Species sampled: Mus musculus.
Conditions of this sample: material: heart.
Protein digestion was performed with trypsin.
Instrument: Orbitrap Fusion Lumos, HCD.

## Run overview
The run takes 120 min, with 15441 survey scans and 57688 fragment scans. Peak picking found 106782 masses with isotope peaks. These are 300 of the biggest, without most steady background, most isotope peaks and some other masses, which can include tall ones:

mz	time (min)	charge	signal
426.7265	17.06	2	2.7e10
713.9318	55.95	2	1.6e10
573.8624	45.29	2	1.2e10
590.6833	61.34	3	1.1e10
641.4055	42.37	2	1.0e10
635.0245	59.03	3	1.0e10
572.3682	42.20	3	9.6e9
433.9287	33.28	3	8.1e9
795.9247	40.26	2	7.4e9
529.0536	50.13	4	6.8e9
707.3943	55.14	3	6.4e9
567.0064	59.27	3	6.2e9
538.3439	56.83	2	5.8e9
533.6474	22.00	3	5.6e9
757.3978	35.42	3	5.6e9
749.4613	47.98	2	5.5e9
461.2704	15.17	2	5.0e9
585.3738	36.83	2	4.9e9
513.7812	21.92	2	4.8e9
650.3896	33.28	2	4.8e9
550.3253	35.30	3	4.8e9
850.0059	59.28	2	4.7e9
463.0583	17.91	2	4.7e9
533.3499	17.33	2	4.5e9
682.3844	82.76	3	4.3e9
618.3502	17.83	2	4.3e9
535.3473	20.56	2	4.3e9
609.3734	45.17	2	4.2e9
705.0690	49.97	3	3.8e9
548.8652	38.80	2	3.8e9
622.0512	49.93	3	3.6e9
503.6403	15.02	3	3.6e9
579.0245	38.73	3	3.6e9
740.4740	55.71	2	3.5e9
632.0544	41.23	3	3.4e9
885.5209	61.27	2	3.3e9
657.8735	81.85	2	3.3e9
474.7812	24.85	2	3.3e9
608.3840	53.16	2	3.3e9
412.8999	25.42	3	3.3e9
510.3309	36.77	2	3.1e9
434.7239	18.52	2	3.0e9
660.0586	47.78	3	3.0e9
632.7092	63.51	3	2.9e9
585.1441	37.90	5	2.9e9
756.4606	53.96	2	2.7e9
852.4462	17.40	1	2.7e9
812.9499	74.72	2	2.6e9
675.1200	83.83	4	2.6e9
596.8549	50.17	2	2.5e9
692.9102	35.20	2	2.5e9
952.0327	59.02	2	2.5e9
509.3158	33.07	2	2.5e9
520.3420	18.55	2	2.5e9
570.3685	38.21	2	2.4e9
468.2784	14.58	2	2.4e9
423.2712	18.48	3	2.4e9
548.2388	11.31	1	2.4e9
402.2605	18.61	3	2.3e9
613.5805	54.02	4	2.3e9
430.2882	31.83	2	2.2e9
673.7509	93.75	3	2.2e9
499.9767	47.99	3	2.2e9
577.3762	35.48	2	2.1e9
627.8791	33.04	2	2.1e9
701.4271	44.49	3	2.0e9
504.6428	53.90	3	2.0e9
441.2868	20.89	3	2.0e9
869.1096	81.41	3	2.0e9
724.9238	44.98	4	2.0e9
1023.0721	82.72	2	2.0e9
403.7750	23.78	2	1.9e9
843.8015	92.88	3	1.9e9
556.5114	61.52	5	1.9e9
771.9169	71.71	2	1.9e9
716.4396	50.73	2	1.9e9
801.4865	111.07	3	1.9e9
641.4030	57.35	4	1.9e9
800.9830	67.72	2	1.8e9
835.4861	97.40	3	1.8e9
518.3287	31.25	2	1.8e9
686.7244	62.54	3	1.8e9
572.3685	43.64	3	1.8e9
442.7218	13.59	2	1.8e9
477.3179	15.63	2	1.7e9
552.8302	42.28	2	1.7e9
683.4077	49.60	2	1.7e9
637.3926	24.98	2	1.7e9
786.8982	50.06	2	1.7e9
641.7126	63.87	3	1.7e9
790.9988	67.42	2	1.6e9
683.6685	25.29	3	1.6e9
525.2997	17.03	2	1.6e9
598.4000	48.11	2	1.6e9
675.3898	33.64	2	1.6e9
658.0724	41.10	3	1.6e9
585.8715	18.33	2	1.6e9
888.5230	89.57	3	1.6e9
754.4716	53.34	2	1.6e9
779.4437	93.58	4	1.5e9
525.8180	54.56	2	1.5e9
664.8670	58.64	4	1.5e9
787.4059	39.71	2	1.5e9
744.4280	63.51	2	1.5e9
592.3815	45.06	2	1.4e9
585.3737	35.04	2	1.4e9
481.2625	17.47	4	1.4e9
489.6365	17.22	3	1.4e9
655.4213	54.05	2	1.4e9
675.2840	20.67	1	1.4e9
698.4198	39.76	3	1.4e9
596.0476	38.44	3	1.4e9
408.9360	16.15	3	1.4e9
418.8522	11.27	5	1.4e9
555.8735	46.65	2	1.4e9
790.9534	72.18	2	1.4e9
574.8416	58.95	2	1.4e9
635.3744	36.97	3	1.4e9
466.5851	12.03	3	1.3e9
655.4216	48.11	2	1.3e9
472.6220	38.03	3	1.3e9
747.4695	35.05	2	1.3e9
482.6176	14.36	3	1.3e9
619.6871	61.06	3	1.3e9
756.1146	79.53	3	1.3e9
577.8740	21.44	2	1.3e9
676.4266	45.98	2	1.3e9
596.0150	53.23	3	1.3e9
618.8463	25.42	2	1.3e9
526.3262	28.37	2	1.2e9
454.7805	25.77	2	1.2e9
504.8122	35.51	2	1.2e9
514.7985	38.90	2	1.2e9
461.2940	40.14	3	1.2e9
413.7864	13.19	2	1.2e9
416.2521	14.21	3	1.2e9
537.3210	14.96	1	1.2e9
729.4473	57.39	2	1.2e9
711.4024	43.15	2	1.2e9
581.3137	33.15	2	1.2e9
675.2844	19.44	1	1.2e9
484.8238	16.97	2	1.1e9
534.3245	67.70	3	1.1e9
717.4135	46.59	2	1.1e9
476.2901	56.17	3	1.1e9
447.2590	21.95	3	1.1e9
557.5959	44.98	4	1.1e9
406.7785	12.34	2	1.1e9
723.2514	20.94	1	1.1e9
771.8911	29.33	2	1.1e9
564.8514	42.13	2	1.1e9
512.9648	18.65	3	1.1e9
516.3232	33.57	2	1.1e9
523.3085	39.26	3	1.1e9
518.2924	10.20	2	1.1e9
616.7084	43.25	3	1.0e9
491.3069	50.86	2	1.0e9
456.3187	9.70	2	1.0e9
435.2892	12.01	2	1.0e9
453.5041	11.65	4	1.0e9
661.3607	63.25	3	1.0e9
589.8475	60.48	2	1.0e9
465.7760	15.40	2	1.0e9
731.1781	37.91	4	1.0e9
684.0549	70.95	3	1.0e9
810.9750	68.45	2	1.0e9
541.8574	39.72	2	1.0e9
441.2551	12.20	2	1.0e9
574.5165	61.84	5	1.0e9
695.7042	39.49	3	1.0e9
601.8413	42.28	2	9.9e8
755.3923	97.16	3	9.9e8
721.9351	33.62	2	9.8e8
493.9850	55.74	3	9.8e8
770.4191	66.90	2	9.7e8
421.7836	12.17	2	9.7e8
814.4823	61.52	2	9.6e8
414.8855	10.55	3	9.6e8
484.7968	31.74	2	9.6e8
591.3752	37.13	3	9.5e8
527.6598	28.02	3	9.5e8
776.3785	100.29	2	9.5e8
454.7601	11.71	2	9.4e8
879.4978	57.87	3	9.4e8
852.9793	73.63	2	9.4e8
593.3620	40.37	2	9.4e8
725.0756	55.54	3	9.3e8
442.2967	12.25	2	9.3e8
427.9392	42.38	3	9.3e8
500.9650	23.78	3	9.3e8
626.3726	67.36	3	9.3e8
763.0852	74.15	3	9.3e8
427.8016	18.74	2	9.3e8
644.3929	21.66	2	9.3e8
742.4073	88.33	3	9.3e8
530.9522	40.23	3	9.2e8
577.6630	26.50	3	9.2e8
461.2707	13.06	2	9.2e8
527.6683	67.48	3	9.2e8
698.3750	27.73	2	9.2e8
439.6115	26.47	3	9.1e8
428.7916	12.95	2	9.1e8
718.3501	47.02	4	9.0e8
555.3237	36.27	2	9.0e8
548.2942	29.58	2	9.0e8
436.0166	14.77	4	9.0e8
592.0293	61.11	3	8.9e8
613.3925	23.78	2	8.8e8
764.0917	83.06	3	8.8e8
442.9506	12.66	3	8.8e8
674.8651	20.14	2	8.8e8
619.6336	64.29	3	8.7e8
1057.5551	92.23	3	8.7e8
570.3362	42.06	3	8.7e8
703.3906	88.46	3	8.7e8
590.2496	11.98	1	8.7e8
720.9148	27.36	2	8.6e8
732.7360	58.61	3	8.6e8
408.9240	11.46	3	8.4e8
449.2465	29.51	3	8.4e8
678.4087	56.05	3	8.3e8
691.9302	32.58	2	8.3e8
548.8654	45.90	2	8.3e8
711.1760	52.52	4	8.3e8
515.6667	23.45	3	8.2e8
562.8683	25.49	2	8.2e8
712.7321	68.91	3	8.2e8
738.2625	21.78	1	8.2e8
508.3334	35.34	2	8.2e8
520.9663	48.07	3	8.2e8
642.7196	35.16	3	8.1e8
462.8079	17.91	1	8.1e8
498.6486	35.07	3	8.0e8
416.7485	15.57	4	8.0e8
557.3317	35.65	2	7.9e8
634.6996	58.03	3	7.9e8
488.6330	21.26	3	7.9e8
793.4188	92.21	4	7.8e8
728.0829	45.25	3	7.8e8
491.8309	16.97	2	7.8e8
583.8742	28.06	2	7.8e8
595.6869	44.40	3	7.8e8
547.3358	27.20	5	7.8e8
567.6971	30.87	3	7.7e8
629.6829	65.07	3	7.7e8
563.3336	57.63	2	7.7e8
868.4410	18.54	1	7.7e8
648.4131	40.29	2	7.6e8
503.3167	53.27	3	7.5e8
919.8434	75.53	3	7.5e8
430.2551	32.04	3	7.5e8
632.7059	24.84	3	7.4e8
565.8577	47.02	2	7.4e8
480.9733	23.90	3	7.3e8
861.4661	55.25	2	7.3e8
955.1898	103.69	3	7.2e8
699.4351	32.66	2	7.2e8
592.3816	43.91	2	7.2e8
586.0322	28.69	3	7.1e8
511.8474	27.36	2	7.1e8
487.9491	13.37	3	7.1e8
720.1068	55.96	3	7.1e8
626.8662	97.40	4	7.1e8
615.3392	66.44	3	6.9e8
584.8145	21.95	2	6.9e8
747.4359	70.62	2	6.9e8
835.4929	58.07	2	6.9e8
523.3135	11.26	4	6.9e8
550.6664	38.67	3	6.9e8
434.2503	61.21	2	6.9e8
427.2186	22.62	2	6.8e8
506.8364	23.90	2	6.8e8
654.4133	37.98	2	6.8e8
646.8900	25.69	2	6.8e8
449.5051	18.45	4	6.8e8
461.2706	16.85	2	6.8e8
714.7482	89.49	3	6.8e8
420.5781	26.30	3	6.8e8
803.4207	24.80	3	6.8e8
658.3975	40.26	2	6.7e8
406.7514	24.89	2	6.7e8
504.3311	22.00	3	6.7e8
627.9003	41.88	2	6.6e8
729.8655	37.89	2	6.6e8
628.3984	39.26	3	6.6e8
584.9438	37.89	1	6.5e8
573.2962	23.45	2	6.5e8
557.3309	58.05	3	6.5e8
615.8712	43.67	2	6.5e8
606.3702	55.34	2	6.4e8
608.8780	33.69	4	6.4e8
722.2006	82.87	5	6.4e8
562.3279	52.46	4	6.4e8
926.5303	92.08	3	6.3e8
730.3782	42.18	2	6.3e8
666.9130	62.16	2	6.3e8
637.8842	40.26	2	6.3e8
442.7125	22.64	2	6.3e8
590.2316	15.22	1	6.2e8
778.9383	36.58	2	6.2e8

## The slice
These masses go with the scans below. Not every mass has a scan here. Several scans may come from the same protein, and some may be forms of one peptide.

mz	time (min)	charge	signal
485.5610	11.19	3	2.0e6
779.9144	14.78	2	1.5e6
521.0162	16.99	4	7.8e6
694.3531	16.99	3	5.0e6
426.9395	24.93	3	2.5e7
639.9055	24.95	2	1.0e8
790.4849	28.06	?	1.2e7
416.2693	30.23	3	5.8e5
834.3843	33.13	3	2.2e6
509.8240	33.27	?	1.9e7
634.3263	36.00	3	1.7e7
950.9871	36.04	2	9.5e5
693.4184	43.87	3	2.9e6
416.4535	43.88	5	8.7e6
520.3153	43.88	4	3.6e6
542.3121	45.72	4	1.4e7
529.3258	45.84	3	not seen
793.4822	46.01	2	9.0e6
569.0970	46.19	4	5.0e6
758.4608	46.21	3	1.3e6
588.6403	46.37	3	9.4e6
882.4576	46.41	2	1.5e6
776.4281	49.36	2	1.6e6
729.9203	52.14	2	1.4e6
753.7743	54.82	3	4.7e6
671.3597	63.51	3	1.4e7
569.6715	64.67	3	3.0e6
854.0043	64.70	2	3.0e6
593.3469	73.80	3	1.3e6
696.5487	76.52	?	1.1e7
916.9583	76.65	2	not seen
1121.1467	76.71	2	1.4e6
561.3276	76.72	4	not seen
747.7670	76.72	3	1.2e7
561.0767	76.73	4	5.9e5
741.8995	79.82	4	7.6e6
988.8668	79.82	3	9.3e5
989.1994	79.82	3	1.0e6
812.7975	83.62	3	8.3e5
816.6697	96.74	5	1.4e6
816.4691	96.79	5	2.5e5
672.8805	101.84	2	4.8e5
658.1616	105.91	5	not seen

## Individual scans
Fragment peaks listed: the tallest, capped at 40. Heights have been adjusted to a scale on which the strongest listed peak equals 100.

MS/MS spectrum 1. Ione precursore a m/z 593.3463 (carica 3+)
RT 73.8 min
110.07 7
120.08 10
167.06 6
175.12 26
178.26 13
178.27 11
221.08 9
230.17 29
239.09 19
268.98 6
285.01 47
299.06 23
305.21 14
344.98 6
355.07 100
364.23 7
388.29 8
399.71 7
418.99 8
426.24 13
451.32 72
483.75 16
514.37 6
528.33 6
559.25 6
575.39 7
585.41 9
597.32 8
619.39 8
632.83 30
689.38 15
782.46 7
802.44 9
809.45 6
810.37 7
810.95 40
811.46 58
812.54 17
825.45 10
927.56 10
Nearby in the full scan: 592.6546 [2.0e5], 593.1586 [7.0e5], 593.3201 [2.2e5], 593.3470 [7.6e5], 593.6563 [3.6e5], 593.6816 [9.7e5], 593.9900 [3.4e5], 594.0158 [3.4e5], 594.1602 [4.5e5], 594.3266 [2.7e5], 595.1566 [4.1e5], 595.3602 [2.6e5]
Interpreted peaks: imm. F 120.08; y1 175.12; whole tag 305.21; b4^2 426.24; b5^2 483.75; y4 514.37; y5 585.41; b7^2 597.32; b8^2 632.83; b9^2 689.38; y7 812.54; y8 927.56
Sequences that fit:
1) [+304.2071]-QRFDDNLAILLR [0.99]
Source protein: Three-prime repair exonuclease 1 (Trex1, Q91XB0)

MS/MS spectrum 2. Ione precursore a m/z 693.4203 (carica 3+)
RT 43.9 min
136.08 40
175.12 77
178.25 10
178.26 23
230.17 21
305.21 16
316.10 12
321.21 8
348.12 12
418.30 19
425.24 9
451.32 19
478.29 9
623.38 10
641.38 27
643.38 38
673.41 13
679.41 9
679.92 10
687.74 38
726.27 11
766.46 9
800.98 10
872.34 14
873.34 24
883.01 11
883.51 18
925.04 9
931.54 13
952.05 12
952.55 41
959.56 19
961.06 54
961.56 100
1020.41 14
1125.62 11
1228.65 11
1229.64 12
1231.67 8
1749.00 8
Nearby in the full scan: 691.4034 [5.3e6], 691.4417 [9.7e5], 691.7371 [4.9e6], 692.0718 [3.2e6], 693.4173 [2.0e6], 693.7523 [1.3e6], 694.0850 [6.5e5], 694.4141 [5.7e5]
Interpreted peaks: y1 175.12; whole tag 305.21; b1 418.30; y3 478.29; b5^2 623.38; b6^2 679.92; precursor-17^3 687.74; y9^2 766.46; b8^2 800.98; b10^2 952.55
Sequences that fit:
1) [+304.2071]-LEK[+304.2071]HELIEFRR [0.99]
Source protein: Clathrin heavy chain 1 (Cltc, Q68FD5)

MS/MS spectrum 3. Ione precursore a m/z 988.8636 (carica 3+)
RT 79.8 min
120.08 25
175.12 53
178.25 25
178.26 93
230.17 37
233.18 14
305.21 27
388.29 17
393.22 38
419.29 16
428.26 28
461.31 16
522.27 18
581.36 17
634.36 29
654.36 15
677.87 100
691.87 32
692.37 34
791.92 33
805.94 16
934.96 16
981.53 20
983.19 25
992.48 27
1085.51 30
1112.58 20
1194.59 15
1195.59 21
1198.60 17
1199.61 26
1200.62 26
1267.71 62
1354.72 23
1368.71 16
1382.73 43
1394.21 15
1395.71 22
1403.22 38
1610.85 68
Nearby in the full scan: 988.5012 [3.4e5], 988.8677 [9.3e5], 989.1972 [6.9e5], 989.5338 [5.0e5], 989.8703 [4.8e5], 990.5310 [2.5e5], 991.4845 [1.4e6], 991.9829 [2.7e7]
Interpreted peaks: imm. F 120.08; y1 175.12; whole tag 305.21; y3 393.22; b1 461.31; y4 522.27; b9^2 634.36; y9^2 677.87; b10^2 691.87; b10^2+i 692.37; y11^2 791.92; b12^2 805.94; precursor-17^3 983.19; b9 1267.71; y9 1354.72; b10 1382.73; b12 1610.85
Sequences that fit:
1) [+304.2071]-RGIGGIFFDDLDSPSK[+304.2071]EEAFR [0.90]
Source protein: Oxygen-dependent coproporphyrinogen-III oxidase, mitochondrial (Cpox, P36552)

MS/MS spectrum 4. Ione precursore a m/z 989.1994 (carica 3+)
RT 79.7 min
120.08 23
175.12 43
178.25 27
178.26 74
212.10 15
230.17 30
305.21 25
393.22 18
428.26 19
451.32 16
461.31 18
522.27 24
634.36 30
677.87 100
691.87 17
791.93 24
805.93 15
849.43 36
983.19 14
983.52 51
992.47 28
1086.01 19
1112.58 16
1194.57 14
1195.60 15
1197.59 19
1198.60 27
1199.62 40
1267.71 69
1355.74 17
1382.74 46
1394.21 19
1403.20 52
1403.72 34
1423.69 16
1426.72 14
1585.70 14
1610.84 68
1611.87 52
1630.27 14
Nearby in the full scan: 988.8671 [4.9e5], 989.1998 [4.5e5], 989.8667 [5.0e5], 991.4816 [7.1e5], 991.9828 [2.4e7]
Interpreted peaks: imm. F 120.08; y1 175.12; whole tag 305.21; y3 393.22; b1 461.31; y4 522.27; b9^2 634.36; y9^2 677.87; b10^2 691.87; y11^2 791.93; b12^2 805.93; b13^2 849.43; precursor-17^3 983.19; precursor-17^3+i 983.52; b9 1267.71; b10 1382.74; b12 1610.84
Sequences that fit:
1) [+304.2071]-RGIGGIFFDDLDSPSK[+304.2071]EEAFR at M+1 [0.90]
Source protein: Oxygen-dependent coproporphyrinogen-III oxidase, mitochondrial (Cpox, P36552)

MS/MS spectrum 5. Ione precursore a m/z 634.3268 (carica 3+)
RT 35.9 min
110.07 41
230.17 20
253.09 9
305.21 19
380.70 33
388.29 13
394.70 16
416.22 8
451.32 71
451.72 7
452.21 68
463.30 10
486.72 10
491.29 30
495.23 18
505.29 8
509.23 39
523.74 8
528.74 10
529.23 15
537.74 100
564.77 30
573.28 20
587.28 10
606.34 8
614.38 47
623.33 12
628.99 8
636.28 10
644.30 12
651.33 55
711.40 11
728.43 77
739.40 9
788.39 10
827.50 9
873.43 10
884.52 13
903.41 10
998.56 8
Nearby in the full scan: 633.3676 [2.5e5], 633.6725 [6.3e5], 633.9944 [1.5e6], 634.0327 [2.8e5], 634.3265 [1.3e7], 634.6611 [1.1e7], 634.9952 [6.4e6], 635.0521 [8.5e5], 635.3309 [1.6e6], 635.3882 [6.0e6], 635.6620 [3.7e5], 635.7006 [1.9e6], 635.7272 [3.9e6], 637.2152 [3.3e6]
Interpreted peaks: imm. H 110.07; internal HD 253.09; whole tag 305.21; b3^2 394.70; y1 451.32; b4^2 452.21; a1 463.30; b1 491.29; b5^2 509.23; b6-18^2 528.74; b6-17^2 529.23; b6^2 537.74; b7^2 587.28; y2 614.38; a2 623.33; b8^2 644.30; b2 651.33; y3-17 711.40; y3 728.43; b3 788.39; y4 827.50; y5 884.52; b4 903.41; y6 998.56
Sequences that fit:
1) [+304.2071]-WC[+57.0215]HDNGVNYK[+304.2071] [0.99]
Source protein: Fibronectin (Fn1, P11276)

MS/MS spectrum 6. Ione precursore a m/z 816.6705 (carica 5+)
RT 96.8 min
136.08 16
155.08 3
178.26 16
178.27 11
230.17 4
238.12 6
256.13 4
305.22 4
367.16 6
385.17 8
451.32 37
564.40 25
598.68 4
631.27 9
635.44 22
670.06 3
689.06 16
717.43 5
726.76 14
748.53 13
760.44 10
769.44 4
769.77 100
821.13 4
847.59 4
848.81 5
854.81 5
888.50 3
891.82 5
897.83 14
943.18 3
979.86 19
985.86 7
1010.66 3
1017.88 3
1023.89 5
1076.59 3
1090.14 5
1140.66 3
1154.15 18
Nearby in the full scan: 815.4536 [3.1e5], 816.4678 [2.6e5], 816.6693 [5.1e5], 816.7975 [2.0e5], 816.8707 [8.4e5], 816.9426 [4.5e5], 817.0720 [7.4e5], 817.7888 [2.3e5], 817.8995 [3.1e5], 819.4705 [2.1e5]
Interpreted peaks: imm. Y 136.08; internal PG 155.08; internal PGT-18 238.12; internal PGT 256.13; whole tag 305.22; internal EPGT 385.17; y1 451.32; y2 564.40; b14^3 598.68; y3 635.44; b16^3 670.06; b17^3 689.06; b18^3 726.76; y4 748.53; b19^3 769.77; b21^3 821.13; y5 847.59; b22^3 854.81; b14-18^2 888.50; b23^3 897.83; b25^3 985.86; y6 1010.66; b19^2 1154.15
Sequences that fit:
1) [+304.2071]-EVVPRPRPGVTEATITGLEPGTEYTIYVIALK[+304.2071] at M+1 [0.90]
Source protein: Fibronectin (Fn1, P11276)

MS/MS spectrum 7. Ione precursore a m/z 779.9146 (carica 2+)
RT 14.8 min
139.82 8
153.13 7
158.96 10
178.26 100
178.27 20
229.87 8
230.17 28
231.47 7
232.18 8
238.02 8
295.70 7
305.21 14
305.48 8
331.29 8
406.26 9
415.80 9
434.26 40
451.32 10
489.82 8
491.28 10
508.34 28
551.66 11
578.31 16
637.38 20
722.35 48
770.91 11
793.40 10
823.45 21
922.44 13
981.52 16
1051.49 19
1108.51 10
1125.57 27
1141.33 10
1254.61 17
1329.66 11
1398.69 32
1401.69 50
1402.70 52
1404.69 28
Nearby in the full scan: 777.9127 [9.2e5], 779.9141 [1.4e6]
Interpreted peaks: whole tag 305.21; a1 406.26; b1 434.26; y1 451.32; b2 491.28; y2 508.34; b3 578.31; y3 637.38; precursor-18^2 770.91; b6 793.40; y5 823.45; b7 922.44; y7 981.52; b8 1051.49; b9 1108.51; y9 1125.57
Sequences that fit:
1) [+304.2071]-EGSGTGEEGK[+304.2071] [0.99]
Source protein: Exocyst complex component 8 (Exoc8, Q6PGF7)

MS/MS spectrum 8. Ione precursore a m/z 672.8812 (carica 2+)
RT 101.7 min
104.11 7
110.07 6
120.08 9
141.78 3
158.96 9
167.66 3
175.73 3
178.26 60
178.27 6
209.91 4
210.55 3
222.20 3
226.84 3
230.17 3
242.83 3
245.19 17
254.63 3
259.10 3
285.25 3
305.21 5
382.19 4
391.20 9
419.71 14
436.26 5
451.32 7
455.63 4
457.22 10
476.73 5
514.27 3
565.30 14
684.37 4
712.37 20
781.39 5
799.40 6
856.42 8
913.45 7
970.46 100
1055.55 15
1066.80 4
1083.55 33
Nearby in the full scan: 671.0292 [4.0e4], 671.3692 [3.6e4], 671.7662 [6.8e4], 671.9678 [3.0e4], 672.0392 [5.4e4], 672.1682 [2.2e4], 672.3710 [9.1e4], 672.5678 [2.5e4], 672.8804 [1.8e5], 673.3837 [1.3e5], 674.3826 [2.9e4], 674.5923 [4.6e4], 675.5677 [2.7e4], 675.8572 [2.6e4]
Interpreted peaks: none
Sequences that fit: unassigned

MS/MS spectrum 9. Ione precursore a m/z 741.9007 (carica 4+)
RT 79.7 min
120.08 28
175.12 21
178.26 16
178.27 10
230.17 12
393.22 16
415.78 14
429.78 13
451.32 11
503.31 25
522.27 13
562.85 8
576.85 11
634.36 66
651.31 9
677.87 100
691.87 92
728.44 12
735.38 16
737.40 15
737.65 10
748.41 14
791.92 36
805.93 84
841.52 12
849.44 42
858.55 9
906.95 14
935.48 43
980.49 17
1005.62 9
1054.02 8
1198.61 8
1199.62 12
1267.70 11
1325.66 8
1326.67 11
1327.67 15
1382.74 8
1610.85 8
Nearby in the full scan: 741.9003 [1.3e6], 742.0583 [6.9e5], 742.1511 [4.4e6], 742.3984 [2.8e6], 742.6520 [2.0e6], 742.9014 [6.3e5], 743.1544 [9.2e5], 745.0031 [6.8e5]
The same neutral mass as scan 3, in a different charge state and at about the same time. Recurring here: scan 3's b10^2, b12, b12^2, y1, y3, y4, y9^2 and y11^2.
Interpreted peaks: imm. F 120.08; y1 175.12; y3 393.22; b6^2 429.78; b7^2 503.31; y4 522.27; b8^2 576.85; b9^2 634.36; y5 651.31; y9^2 677.87; b10^2 691.87; b5-17 728.44; y10^2 735.38; precursor-18^4 737.40; precursor-17^4 737.65; b11^2 748.41; y11^2 791.92; b12^2 805.93; b6-17 841.52; b13^2 849.44; b6 858.55; y13^2 906.95; y14^2 980.49; b7 1005.62; y15^2 1054.02; b9 1267.70; b10 1382.74; b12 1610.85
Sequences that fit:
1) [+304.2071]-RGIGGIFFDDLDSPSK[+304.2071]EEAFR [0.99]
Source protein: Oxygen-dependent coproporphyrinogen-III oxidase, mitochondrial (Cpox, P36552)

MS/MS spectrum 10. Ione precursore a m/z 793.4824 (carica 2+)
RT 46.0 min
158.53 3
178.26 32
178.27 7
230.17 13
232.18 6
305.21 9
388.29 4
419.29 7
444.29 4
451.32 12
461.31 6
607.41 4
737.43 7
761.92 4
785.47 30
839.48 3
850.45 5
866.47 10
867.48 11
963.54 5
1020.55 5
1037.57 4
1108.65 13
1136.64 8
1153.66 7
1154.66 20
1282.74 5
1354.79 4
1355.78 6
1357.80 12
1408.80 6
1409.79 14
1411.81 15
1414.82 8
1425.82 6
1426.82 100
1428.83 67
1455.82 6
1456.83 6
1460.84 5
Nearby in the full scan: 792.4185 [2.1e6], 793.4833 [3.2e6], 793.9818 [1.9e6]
Interpreted peaks: whole tag 305.21; y1 451.32; b1 461.31; y3 607.41; b3 737.43; b4 866.47; b4+i 867.48
Sequences that fit:
1) [+304.2071]-RFEELGVK[+304.2071] [0.90]
Source protein: Lactoylglutathione lyase (Glo1, Q9CPU0)

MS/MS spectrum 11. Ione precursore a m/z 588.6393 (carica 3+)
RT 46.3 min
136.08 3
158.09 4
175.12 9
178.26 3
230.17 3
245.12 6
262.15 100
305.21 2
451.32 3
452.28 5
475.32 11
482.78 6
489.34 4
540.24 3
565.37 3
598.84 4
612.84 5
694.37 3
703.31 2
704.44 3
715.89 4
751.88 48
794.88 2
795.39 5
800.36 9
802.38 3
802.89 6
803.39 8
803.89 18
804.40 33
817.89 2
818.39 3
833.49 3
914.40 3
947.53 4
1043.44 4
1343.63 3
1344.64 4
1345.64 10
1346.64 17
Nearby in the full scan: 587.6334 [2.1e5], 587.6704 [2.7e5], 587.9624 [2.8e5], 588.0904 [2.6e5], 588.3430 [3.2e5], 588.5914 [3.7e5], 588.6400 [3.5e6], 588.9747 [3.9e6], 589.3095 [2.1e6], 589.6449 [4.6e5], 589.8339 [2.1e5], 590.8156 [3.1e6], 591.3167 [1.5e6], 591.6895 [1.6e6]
Interpreted peaks: imm. Y 136.08; y1-17 158.09; y1 175.12; y2-17 245.12; y2 262.15; whole tag 305.21; b1 452.28; b5^2 482.78; y4 540.24; b2 565.37; b7^2 612.84; b8^2 694.37; y5 703.31; b3-17 704.44; b9^2 751.88; y6 800.36; b4-17 833.49; y7 914.40; b5-17 947.53; y8 1043.44
Sequences that fit:
1) [+304.2071]-FLRENPYYDSR [0.99]
Source protein: Clathrin heavy chain 1 (Cltc, Q68FD5)

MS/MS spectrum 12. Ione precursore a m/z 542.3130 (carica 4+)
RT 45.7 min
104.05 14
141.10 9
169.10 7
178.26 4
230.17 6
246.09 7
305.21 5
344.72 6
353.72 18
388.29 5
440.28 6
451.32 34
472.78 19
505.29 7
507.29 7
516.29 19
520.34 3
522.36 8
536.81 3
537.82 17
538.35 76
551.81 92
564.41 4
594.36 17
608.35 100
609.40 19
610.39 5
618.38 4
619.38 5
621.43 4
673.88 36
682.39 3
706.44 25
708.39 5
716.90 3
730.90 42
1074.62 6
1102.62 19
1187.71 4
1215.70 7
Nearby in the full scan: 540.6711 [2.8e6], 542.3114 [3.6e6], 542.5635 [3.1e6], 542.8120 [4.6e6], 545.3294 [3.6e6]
Interpreted peaks: imm. M 104.05; internal PA-28 141.10; internal PA 169.10; internal MN 246.09; whole tag 305.21; y4-18^2 344.72; y4^2 353.72; y1 451.32; b6^2 472.78; b7-18^2 507.29; b7^2 516.29; y2-18 520.34; y2 538.35; b8^2 551.81; b9^2 608.35; b10^2 673.88; y4 706.44; b11^2 730.90; a8 1074.62; b8 1102.62; a9 1187.71; b9 1215.70
Sequences that fit:
1) [+304.2071]-RPISADSAIMNPASK[+304.2071] [0.99]
Source protein: Clathrin heavy chain 1 (Cltc, Q68FD5)

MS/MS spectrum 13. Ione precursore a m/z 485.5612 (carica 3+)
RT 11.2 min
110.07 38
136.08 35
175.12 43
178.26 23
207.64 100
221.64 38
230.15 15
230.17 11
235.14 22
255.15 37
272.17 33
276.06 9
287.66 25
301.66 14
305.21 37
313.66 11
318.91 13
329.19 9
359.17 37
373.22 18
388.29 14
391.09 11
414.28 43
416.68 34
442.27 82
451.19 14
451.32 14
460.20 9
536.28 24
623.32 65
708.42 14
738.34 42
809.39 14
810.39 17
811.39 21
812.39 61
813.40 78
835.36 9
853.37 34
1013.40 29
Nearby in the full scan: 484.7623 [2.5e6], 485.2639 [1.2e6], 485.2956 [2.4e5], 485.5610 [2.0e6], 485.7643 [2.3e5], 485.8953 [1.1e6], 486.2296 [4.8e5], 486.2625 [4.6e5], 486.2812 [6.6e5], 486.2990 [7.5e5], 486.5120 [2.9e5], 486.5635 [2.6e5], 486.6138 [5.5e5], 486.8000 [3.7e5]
Interpreted peaks: imm. H 110.07; imm. Y 136.08; y1 175.12; b1^2 221.64; y2-17 255.15; y2 272.17; internal C[+57.0215]D 276.06; b2^2 301.66; whole tag 305.21; b3^2 359.17; y3 373.22; internal C[+57.0215]DD 391.09; a1 414.28; b4^2 416.68; b1 442.27; b5-18^2 451.19; b5^2 460.20; y4 536.28; y5 623.32; y6 738.34; y7-18 835.36; y7 853.37; y8 1013.40
Sequences that fit:
1) [+304.2071]-HC[+57.0215]DDSYTPR [0.99]
Source protein: Oxygen-dependent coproporphyrinogen-III oxidase, mitochondrial (Cpox, P36552)

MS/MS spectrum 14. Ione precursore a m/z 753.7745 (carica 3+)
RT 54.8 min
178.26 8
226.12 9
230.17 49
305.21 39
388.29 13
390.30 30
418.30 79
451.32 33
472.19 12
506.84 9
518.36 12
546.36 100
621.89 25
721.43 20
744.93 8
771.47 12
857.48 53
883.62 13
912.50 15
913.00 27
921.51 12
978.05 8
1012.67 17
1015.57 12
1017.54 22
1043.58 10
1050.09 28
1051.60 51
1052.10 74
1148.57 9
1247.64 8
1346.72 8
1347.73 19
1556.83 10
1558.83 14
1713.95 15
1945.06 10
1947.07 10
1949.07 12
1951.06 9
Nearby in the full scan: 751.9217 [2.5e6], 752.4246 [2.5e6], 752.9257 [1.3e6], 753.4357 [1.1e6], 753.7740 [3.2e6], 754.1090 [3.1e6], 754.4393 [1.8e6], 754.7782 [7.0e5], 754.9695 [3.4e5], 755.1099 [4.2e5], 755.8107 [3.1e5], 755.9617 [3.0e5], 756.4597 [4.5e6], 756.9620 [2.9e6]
Interpreted peaks: internal QP 226.12; whole tag 305.21; a1 390.30; b1 418.30; y1 451.32; internal PQMD 472.19; y3^2 506.84; a2 518.36; b2 546.36; y5^2 621.89; y7^2 744.93; b4 771.47; y9^2 857.48; y2 883.62; y10-18^2 912.50; y10-17^2 913.00; y10^2 921.51; y3 1012.67; b6 1017.54; b7 1148.57; b8 1247.64; y9 1713.95
Sequences that fit:
1) [+304.2071]-IQPQMDMVEK[+304.2071]K[+304.2071] [0.99]
Source protein: Ketosamine-3-kinase (Fn3krp, Q8K274)

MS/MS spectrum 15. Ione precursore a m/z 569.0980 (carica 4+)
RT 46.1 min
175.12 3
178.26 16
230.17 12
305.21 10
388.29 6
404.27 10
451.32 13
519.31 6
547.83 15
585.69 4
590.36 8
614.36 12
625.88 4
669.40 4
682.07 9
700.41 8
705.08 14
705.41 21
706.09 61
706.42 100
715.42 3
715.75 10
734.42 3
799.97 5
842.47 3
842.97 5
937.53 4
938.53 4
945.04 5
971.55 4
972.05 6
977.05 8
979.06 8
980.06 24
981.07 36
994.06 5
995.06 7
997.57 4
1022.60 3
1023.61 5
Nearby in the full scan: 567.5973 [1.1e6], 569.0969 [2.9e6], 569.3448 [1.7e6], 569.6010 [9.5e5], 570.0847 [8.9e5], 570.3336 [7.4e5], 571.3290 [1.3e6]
Interpreted peaks: whole tag 305.21; y4^2 404.27; y1 451.32; b2 519.31; y7^2 547.83; y10^3 585.69; b5^2 590.36; b6^2 625.88; b7^2 669.40; y6 1023.61
Sequences that fit:
1) [+304.2071]-VDK[+304.2071]LDASESLRK[+304.2071] [0.90]
Source protein: Clathrin heavy chain 1 (Cltc, Q68FD5)

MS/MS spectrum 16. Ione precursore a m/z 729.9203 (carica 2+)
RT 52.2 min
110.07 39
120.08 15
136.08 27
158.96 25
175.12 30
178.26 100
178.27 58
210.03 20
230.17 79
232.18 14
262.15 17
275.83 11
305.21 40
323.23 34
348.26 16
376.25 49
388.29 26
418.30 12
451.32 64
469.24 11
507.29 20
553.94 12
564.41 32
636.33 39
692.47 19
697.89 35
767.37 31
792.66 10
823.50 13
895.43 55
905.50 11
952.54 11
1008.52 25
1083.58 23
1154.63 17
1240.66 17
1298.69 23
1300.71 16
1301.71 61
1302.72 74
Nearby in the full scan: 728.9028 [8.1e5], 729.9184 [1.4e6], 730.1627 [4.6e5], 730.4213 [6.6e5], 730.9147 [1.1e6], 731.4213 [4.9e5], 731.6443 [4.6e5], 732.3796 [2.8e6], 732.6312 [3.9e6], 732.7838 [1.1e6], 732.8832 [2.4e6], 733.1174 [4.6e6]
Interpreted peaks: whole tag 305.21; a1 348.26; b1 376.25; y1 451.32; b2 507.29; y2 564.41; b3 636.33; y3 692.47; b4 767.37; y4 823.50; b5 895.43; y5 952.54; b6 1008.52; y6 1083.58
Sequences that fit:
1) [+304.2071]-AMEMQIK[+304.2071] [0.99]
Source protein: Serine/threonine-protein kinase TAO3 (Taok3, Q8BYC6)

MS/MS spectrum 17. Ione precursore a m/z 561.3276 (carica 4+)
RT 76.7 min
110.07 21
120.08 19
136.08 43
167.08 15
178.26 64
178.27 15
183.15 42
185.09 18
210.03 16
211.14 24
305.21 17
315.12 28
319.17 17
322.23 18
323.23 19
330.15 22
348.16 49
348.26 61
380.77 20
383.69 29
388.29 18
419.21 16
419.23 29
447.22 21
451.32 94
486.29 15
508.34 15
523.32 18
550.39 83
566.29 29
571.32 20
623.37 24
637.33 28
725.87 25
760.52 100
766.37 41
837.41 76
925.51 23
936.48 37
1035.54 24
Interpreted peaks: imm. Y 136.08; internal PS-18 167.08; internal PI-28 183.15; internal PS 185.09; internal PI 211.14; whole tag 305.21; internal PSY-18 330.15; internal PSY 348.16; y4^2 380.77; internal VPSY 447.22; y1 451.32; y2 550.39; b2 566.29; b3 637.33; y4 760.52; b4 766.37; b5 837.41; b6 936.48; b7 1035.54
Sequences that fit:
1) [+304.2071]-TC[+57.0215]AEAVVPSYVPIVK[+304.2071] at M+1 [0.99]
Source protein: Oxygen-dependent coproporphyrinogen-III oxidase, mitochondrial (Cpox, P36552)

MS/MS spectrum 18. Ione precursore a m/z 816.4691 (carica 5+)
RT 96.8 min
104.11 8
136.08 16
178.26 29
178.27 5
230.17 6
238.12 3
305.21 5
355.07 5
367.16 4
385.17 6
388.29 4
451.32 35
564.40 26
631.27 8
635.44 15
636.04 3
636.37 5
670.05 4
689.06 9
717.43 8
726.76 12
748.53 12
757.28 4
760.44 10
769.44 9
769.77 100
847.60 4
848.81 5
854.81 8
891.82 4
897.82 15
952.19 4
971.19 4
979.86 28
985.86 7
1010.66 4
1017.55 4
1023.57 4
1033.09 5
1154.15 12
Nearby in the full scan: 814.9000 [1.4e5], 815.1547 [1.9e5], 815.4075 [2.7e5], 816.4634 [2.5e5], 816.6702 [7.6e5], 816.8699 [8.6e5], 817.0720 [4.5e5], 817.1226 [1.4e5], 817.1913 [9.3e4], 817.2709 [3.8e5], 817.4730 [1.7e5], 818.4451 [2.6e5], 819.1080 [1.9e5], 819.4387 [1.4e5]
Interpreted peaks: imm. Y 136.08; whole tag 305.21; internal EPGT 385.17; y1 451.32; y2 564.40; y3 635.44; b15^3 636.37; b16^3 670.05; b17^3 689.06; b18^3 726.76; y4 748.53; b19^3 769.77; y5 847.60; b22^3 854.81; b23^3 897.82; b24^3 952.19; b25^3 985.86; y6 1010.66; b26^3 1023.57; b17^2 1033.09; b19^2 1154.15
Sequences that fit:
1) [+304.2071]-EVVPRPRPGVTEATITGLEPGTEYTIYVIALK[+304.2071] [0.90]
Source protein: Fibronectin (Fn1, P11276)

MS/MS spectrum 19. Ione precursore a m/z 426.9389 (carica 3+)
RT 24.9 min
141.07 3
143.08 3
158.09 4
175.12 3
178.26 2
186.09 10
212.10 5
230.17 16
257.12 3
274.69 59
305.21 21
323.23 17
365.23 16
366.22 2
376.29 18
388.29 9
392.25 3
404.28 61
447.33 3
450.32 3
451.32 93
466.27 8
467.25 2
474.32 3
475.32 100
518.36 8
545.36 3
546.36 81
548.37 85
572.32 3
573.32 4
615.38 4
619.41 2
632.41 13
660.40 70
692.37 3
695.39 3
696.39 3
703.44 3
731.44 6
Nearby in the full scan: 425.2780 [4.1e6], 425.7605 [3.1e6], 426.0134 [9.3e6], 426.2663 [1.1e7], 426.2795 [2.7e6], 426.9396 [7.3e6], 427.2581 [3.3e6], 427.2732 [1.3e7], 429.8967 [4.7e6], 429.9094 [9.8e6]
Interpreted peaks: internal AA 143.08; internal AN-28 158.09; internal AN 186.09; internal AAN 257.12; y2^2 274.69; whole tag 305.21; a1 376.29; b1 404.28; a2 447.33; y1 451.32; b2 475.32; a3 518.36; b3 546.36; y2 548.37; y3 619.41; a4 632.41; b4 660.40; a5 703.44; b5 731.44
Sequences that fit:
1) [+304.2071]-VAANAPK[+304.2071] [0.99]
Source protein: Clathrin heavy chain 1 (Cltc, Q68FD5)

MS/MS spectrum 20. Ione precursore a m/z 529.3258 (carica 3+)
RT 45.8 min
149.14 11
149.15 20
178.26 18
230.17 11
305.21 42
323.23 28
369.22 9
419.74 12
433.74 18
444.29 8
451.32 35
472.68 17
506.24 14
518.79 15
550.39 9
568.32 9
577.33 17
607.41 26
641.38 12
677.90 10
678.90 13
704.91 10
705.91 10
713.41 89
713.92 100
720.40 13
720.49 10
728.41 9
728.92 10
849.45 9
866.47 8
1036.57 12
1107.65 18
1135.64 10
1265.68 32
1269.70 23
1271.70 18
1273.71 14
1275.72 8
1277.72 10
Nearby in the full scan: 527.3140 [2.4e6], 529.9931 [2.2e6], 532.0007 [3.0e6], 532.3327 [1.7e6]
Same neutral mass as scan 10, in a different charge state and at about the same time. Shared peaks include that scan's b4, y1 and y3.
Interpreted peaks: whole tag 305.21; b3^2 369.22; b4^2 433.74; y1 451.32; b6^2 518.79; y2 550.39; b7^2 568.32; y3 607.41; b3-17 720.40; y4 720.49; b4 866.47; b6 1036.57; a7 1107.65; b7 1135.64
Sequences that fit:
1) [+304.2071]-RFEELGVK[+304.2071] [0.99]
Source protein: Lactoylglutathione lyase (Glo1, Q9CPU0)

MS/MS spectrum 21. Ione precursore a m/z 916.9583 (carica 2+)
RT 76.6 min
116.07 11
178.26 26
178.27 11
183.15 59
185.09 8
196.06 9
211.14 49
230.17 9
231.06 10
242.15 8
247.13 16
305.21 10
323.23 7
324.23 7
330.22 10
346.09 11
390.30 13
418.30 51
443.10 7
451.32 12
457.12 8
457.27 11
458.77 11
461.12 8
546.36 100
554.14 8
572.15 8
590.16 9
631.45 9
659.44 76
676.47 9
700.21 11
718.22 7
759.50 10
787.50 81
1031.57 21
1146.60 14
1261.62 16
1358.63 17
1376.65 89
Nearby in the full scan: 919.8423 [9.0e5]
Interpreted peaks: internal PL-28 183.15; internal PL 211.14; internal DD 231.06; internal QL 242.15; y2 247.13; whole tag 305.21; internal PLI 324.23; internal DDD 346.09; a1 390.30; b1 418.30; y4 457.27; internal DDDD 461.12; b2 546.36; a3 631.45; b3 659.44; a4 759.50; b4 787.50; b6 1031.57; b7 1146.60; b8 1261.62; b9-18 1358.63; b9 1376.65
Sequences that fit:
1) [+304.2071]-LQLQEDDDDPLID [0.99]
Source protein: Bis(5'-adenosyl)-triphosphatase enpp4 (Enpp4, Q8BTJ4)

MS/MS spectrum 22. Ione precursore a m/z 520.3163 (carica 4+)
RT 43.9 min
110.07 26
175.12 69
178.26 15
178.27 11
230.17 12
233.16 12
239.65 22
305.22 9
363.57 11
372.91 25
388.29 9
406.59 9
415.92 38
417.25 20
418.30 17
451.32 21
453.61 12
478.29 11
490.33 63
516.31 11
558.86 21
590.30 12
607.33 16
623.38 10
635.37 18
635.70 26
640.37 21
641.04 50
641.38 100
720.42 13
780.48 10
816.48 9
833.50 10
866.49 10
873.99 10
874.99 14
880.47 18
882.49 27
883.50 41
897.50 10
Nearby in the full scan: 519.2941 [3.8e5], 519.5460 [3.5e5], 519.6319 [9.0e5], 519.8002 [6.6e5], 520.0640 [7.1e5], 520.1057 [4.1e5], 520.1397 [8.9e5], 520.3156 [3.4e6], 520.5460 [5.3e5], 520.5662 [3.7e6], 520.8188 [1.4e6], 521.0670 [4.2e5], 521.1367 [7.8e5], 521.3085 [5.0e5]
The same neutral mass as scan 2, at another charge and at about the same time. Recurring here: scan 2's b1, b5^2, y1 and y3.
Interpreted peaks: imm. H 110.07; y1 175.12; y3^2 239.65; whole tag 305.22; b4^3 372.91; b5^3 415.92; y6^2 417.25; b1 418.30; b6^3 453.61; y3 478.29; b3^2 490.33; b4^2 558.86; y4-17 590.30; y4 607.33; b5^2 623.38; y5 720.42; y6-17 816.48; y6 833.50
Sequences that fit:
1) [+304.2071]-LEK[+304.2071]HELIEFRR [0.99]
Source protein: Clathrin heavy chain 1 (Cltc, Q68FD5)

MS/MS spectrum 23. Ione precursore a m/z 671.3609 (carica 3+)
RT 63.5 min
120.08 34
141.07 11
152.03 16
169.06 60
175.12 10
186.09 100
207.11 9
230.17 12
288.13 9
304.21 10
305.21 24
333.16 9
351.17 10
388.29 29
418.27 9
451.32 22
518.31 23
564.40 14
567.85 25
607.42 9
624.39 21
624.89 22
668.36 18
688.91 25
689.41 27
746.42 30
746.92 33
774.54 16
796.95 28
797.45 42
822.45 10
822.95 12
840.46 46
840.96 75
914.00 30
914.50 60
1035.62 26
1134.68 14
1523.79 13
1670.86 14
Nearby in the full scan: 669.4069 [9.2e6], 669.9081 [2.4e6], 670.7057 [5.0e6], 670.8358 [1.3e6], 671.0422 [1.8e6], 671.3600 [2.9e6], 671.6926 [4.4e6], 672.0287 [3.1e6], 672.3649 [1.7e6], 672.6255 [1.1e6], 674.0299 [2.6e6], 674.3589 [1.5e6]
Interpreted peaks: imm. F 120.08; b2-17 169.06; y1 175.12; b2 186.09; y2^2 304.21; whole tag 305.21; b3 333.16; y4^2 418.27; y6^2 518.31; y7^2 567.85; y2 607.42; y8^2 624.39; y8^2+i 624.89; y9^2 688.91; y9^2+i 689.41; y10^2 746.42; y10^2+i 746.92; y11^2 796.95; y11^2+i 797.45; y12^2 840.46; y12^2+i 840.96; y13^2 914.00; y13^2+i 914.50; y6 1035.62; y7 1134.68
Sequences that fit:
1) GQFSTDELVAEVEK[+304.2071]R [0.99]
Source protein: Clathrin heavy chain 1 (Cltc, Q68FD5)

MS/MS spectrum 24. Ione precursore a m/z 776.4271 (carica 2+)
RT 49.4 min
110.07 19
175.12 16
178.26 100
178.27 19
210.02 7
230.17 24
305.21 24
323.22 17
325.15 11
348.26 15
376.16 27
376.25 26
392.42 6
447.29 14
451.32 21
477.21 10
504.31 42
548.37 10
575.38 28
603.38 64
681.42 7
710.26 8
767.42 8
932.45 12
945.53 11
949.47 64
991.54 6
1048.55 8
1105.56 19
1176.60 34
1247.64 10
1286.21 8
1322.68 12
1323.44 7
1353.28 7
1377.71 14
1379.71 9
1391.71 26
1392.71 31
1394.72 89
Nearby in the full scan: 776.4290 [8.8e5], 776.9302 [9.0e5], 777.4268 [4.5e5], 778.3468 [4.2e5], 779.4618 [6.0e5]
Interpreted peaks: y1 175.12; whole tag 305.21; a1 348.26; b1 376.25; b2 447.29; precursor-18^2 767.42; y9 1105.56; y10 1176.60
Sequences that fit:
1) [+304.2071]-AARGSC[+57.0215]VSRQR [0.60]
Source protein: Protocadherin beta-18 (Pcdhb18, Q91Y02), if the peptide is right

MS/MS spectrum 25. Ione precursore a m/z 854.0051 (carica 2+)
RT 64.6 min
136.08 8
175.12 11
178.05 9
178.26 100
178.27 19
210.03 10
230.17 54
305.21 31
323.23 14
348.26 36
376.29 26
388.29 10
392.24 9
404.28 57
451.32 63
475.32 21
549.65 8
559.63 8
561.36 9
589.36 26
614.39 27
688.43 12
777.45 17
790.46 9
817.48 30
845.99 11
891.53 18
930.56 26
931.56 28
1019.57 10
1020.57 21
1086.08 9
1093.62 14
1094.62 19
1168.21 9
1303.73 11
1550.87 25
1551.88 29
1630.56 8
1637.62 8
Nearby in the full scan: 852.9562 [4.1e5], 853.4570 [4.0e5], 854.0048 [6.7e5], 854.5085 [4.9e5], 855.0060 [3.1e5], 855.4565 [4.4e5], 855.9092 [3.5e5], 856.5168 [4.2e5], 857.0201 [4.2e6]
Interpreted peaks: imm. Y 136.08; whole tag 305.21; a1 376.29; b1 404.28; y1 451.32; b2 475.32; a3 561.36; b3 589.36; y2 614.39; b4 688.43; y3 777.45; b5 817.48; b6 930.56; b6+i 931.56; y5 1019.57; b7 1093.62; b7+i 1094.62; y8 1303.73
Sequences that fit:
1) [+304.2071]-VANVELYYK[+304.2071] [0.99]
Source protein: Clathrin heavy chain 1 (Cltc, Q68FD5)

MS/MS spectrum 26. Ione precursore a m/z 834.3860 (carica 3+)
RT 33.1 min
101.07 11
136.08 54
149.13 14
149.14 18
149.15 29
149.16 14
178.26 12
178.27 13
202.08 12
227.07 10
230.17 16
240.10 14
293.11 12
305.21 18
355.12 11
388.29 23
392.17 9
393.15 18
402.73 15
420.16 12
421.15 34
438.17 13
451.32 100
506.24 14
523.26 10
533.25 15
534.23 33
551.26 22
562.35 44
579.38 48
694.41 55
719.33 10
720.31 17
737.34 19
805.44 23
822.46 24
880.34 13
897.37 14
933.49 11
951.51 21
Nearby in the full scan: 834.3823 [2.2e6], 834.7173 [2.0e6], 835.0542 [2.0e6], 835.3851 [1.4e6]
Interpreted peaks: a1 101.07; imm. Y 136.08; internal SN 202.08; b2-17 227.07; internal YE 293.11; whole tag 305.21; y4-18^2 402.73; b4-18 420.16; b4-17 421.15; b4 438.17; y1 451.32; a5 523.26; b5-18 533.25; b5-17 534.23; b5 551.26; y2-17 562.35; y2 579.38; y3 694.41; b6-18 719.33; b6-17 720.31; b6 737.34; y4-17 805.44; y4 822.46; b7-17 880.34; b7 897.37; y5-18 933.49; y5 951.51
Sequences that fit:
1) QDGHLWC[+57.0215]STTSNYEQDQK[+304.2071] [0.99]
Source protein: Fibronectin (Fn1, P11276)

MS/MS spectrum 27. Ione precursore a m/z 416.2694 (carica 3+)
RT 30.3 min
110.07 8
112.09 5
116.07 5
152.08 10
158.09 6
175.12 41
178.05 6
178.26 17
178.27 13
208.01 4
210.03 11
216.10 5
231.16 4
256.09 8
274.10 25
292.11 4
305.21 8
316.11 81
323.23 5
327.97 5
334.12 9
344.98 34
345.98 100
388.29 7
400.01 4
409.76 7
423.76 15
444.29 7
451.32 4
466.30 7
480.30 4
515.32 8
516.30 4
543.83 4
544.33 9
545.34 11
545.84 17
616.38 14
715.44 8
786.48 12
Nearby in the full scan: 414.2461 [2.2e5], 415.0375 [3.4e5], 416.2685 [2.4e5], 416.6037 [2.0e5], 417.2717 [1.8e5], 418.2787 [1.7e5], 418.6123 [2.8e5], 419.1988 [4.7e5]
Interpreted peaks: imm. R-17 112.09; y1-17 158.09; y1 175.12; b1^2 231.16; whole tag 305.21; b5^2 423.76; b6^2 480.30; b2-17 515.32; y5 616.38; y6 715.44; y7 786.48
Sequences that fit:
1) [+304.2071]-RAVSQLIR [0.95]
Source protein: Exocyst complex component 8 (Exoc8, Q6PGF7)

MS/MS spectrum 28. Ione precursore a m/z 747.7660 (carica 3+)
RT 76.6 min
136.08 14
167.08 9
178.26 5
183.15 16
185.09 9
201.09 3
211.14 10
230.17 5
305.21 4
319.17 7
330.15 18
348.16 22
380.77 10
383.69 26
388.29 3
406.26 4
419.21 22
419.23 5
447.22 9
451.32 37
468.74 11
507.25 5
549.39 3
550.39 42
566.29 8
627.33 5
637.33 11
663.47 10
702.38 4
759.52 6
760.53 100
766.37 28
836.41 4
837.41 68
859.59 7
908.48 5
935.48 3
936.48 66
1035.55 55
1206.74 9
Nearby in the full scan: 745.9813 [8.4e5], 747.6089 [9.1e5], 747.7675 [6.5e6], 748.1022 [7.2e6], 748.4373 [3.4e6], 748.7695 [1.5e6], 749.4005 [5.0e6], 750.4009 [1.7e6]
Interpreted peaks: imm. Y 136.08; internal PS-18 167.08; internal PI-28 183.15; internal PS 185.09; internal AE 201.09; internal PI 211.14; whole tag 305.21; internal PSY-18 330.15; internal PSY 348.16; y4^2 380.77; b1 406.26; internal VPSY 447.22; y1 451.32; y2 550.39; b2 566.29; b3 637.33; y3 663.47; y4 760.53; b4 766.37; b5 837.41; y5 859.59; a6 908.48; b6 936.48; b7 1035.55; y8 1206.74
Sequences that fit:
1) [+304.2071]-TC[+57.0215]AEAVVPSYVPIVK[+304.2071] [0.99]
Source protein: Oxygen-dependent coproporphyrinogen-III oxidase, mitochondrial (Cpox, P36552)

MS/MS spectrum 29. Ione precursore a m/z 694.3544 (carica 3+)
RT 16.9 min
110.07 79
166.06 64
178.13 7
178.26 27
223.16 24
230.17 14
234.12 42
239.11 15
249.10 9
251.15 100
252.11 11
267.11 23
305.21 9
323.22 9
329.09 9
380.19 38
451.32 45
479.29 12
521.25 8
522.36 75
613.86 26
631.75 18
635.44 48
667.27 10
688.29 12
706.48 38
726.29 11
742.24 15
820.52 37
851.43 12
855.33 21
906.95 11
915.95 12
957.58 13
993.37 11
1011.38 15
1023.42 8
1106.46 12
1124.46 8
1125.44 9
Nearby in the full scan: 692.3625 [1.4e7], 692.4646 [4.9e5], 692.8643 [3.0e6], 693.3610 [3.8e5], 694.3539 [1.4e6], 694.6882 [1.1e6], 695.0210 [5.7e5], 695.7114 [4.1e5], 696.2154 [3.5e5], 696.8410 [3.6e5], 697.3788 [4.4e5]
Interpreted peaks: imm. H 110.07; a2 223.16; internal TH 239.11; internal HE-18 249.10; b2 251.15; internal HN 252.11; internal HE 267.11; whole tag 305.21; b3 380.19; y1 451.32; y6^2 479.29; internal PATHN 521.25; y2 522.36; y9^2 613.86; y3 635.44; b12^2 688.29; y4 706.48; b6 726.29; y5 820.52; y13^2 851.43; b7 855.33; y14-18^2 906.95; y14^2 915.95; y6 957.58; b9 1023.42; b10-18 1106.46; b10 1124.46
Sequences that fit:
1) IHEGC[+57.0215]EEPATHNALAK[+304.2071] [0.99]
Source protein: Clathrin heavy chain 1 (Cltc, Q68FD5)

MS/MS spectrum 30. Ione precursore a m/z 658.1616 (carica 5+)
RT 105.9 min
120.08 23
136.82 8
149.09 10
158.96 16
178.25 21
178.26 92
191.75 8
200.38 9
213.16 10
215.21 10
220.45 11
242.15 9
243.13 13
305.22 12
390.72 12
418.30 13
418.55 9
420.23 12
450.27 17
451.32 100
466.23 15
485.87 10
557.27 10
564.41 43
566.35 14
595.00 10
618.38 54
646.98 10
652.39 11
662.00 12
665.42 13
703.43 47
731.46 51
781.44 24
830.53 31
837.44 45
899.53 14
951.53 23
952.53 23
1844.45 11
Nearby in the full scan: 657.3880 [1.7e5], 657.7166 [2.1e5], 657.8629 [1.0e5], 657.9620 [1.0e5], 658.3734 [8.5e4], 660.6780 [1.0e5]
Interpreted peaks: whole tag 305.22; b1 418.30; y5^2 450.27; y1 451.32; y2 566.35; b3 618.38; y3 665.42; b4 731.46; b5 830.53; y5 899.53
Sequences that fit:
1) [+304.2071]-LAELVIEVLQQNEEHHAEPHVDK[+304.2071] at M+1 [0.85]
Source protein: Calcium-dependent secretion activator 1 (Cadps, Q80TJ1)

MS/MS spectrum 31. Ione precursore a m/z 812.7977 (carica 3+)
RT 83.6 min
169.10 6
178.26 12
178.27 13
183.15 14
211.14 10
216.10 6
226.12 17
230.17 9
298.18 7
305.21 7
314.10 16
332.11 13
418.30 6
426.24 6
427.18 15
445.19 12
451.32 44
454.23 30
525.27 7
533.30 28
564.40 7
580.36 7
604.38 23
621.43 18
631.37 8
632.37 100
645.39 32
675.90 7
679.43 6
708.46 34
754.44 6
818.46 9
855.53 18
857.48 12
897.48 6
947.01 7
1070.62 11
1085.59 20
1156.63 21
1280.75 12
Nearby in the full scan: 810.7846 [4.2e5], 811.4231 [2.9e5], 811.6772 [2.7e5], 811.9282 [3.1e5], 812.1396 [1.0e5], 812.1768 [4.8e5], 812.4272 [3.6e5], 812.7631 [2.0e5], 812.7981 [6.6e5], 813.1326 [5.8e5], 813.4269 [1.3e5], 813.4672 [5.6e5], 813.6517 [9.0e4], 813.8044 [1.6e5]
Interpreted peaks: internal AP 169.10; internal PI-28 183.15; internal PI 211.14; internal SQ 216.10; internal PQ 226.12; internal PIS 298.18; whole tag 305.21; internal PISQ 426.24; y1 451.32; internal PQLD 454.23; internal PQLDA 525.27; b3 533.30; y2 564.40; a4 604.38; y3 621.43; b4 632.37; y4 708.46; y5 855.53; b6 857.48; y7 1070.62; b8 1085.59; b9 1156.63; y9 1280.75
Sequences that fit:
1) [+304.2071]-GGNVPQLDAPISQFSGLK[+304.2071] [0.99]
Source protein: Calcium-dependent secretion activator 1 (Cadps, Q80TJ1)

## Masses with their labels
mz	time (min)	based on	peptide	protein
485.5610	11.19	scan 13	[+304.2071]-HC[+57.0215]DDSYTPR	Cpox
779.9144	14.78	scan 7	[+304.2071]-EGSGTGEEGK[+304.2071]	Exoc8
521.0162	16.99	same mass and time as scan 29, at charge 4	IHEGC[+57.0215]EEPATHNALAK[+304.2071]	Cltc
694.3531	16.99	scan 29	IHEGC[+57.0215]EEPATHNALAK[+304.2071]	Cltc
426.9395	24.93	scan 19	[+304.2071]-VAANAPK[+304.2071]	Cltc
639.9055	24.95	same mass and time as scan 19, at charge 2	[+304.2071]-VAANAPK[+304.2071]	Cltc
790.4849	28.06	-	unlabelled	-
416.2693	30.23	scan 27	[+304.2071]-RAVSQLIR	Exoc8
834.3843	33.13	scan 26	QDGHLWC[+57.0215]STTSNYEQDQK[+304.2071]	Fn1
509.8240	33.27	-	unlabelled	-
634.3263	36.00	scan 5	[+304.2071]-WC[+57.0215]HDNGVNYK[+304.2071]	Fn1
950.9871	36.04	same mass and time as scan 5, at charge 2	[+304.2071]-WC[+57.0215]HDNGVNYK[+304.2071]	Fn1
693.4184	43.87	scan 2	[+304.2071]-LEK[+304.2071]HELIEFRR	Cltc
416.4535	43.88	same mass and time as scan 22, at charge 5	[+304.2071]-LEK[+304.2071]HELIEFRR	Cltc
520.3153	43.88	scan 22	[+304.2071]-LEK[+304.2071]HELIEFRR	Cltc
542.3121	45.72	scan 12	[+304.2071]-RPISADSAIMNPASK[+304.2071]	Cltc
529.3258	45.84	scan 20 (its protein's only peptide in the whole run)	[+304.2071]-RFEELGVK[+304.2071]	Glo1 (rests on one peptide)
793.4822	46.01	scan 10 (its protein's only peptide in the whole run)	[+304.2071]-RFEELGVK[+304.2071]	Glo1 (rests on one peptide)
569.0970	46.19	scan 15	[+304.2071]-VDK[+304.2071]LDASESLRK[+304.2071]	Cltc
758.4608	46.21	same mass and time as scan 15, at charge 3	[+304.2071]-VDK[+304.2071]LDASESLRK[+304.2071]	Cltc
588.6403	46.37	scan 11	[+304.2071]-FLRENPYYDSR	Cltc
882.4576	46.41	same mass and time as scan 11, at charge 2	[+304.2071]-FLRENPYYDSR	Cltc
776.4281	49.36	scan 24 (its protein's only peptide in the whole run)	[+304.2071]-AARGSC[+57.0215]VSRQR (uncertain)	Pcdhb18, if the peptide is right (rests on one peptide)
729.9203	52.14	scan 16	[+304.2071]-AMEMQIK[+304.2071]	Taok3
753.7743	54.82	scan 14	[+304.2071]-IQPQMDMVEK[+304.2071]K[+304.2071]	Fn3krp
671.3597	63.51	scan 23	GQFSTDELVAEVEK[+304.2071]R	Cltc
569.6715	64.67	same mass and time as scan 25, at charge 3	[+304.2071]-VANVELYYK[+304.2071]	Cltc
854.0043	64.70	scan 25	[+304.2071]-VANVELYYK[+304.2071]	Cltc
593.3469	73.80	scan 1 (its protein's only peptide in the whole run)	[+304.2071]-QRFDDNLAILLR	Trex1 (rests on one peptide)
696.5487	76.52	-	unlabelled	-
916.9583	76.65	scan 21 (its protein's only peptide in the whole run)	[+304.2071]-LQLQEDDDDPLID	Enpp4 (rests on one peptide)
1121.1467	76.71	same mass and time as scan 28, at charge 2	[+304.2071]-TC[+57.0215]AEAVVPSYVPIVK[+304.2071]	Cpox
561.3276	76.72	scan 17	[+304.2071]-TC[+57.0215]AEAVVPSYVPIVK[+304.2071] at M+1	Cpox
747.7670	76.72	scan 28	[+304.2071]-TC[+57.0215]AEAVVPSYVPIVK[+304.2071]	Cpox
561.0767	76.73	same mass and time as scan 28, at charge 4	[+304.2071]-TC[+57.0215]AEAVVPSYVPIVK[+304.2071]	Cpox
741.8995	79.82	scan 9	[+304.2071]-RGIGGIFFDDLDSPSK[+304.2071]EEAFR	Cpox
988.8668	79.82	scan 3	[+304.2071]-RGIGGIFFDDLDSPSK[+304.2071]EEAFR	Cpox
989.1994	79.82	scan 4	[+304.2071]-RGIGGIFFDDLDSPSK[+304.2071]EEAFR at M+1	Cpox
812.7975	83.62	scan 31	[+304.2071]-GGNVPQLDAPISQFSGLK[+304.2071]	Cadps
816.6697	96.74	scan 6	[+304.2071]-EVVPRPRPGVTEATITGLEPGTEYTIYVIALK[+304.2071] at M+1	Fn1
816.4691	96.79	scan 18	[+304.2071]-EVVPRPRPGVTEATITGLEPGTEYTIYVIALK[+304.2071]	Fn1
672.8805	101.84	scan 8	unlabelled	-
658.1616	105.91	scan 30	[+304.2071]-LAELVIEVLQQNEEHHAEPHVDK[+304.2071] at M+1	Cadps

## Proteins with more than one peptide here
- Scans 2, 11, 12, 15, 19, 22, 23, 25 and 29: 8 peptides of Clathrin heavy chain 1 (Cltc, Q68FD5). These scans cover residues 64-78, 383-389, 838-852, 866-881, 893-903, 1398-1406, 1499-1509 and 1610-1621 of its 1675 residues.
- Scans 3, 4, 9, 13, 17 and 28: 3 peptides of Oxygen-dependent coproporphyrinogen-III oxidase, mitochondrial (Cpox, P36552). These scans cover residues 321-341, 345-359 and 361-369 of its 443 residues.
- Scans 5, 6, 18 and 26: 3 peptides of Fibronectin (Fn1, P11276). These scans cover residues 380-397, 2036-2067 and 2340-2349 of its 2477 residues.
- Scans 7 and 27: 2 peptides of Exocyst complex component 8 (Exoc8, Q6PGF7). These scans cover residues 140-149 and 404-411 of its 716 residues.
- Scans 30 and 31: 2 peptides of Calcium-dependent secretion activator 1 (Cadps, Q80TJ1). These scans cover residues 640-657 and 887-909 of its 1355 residues.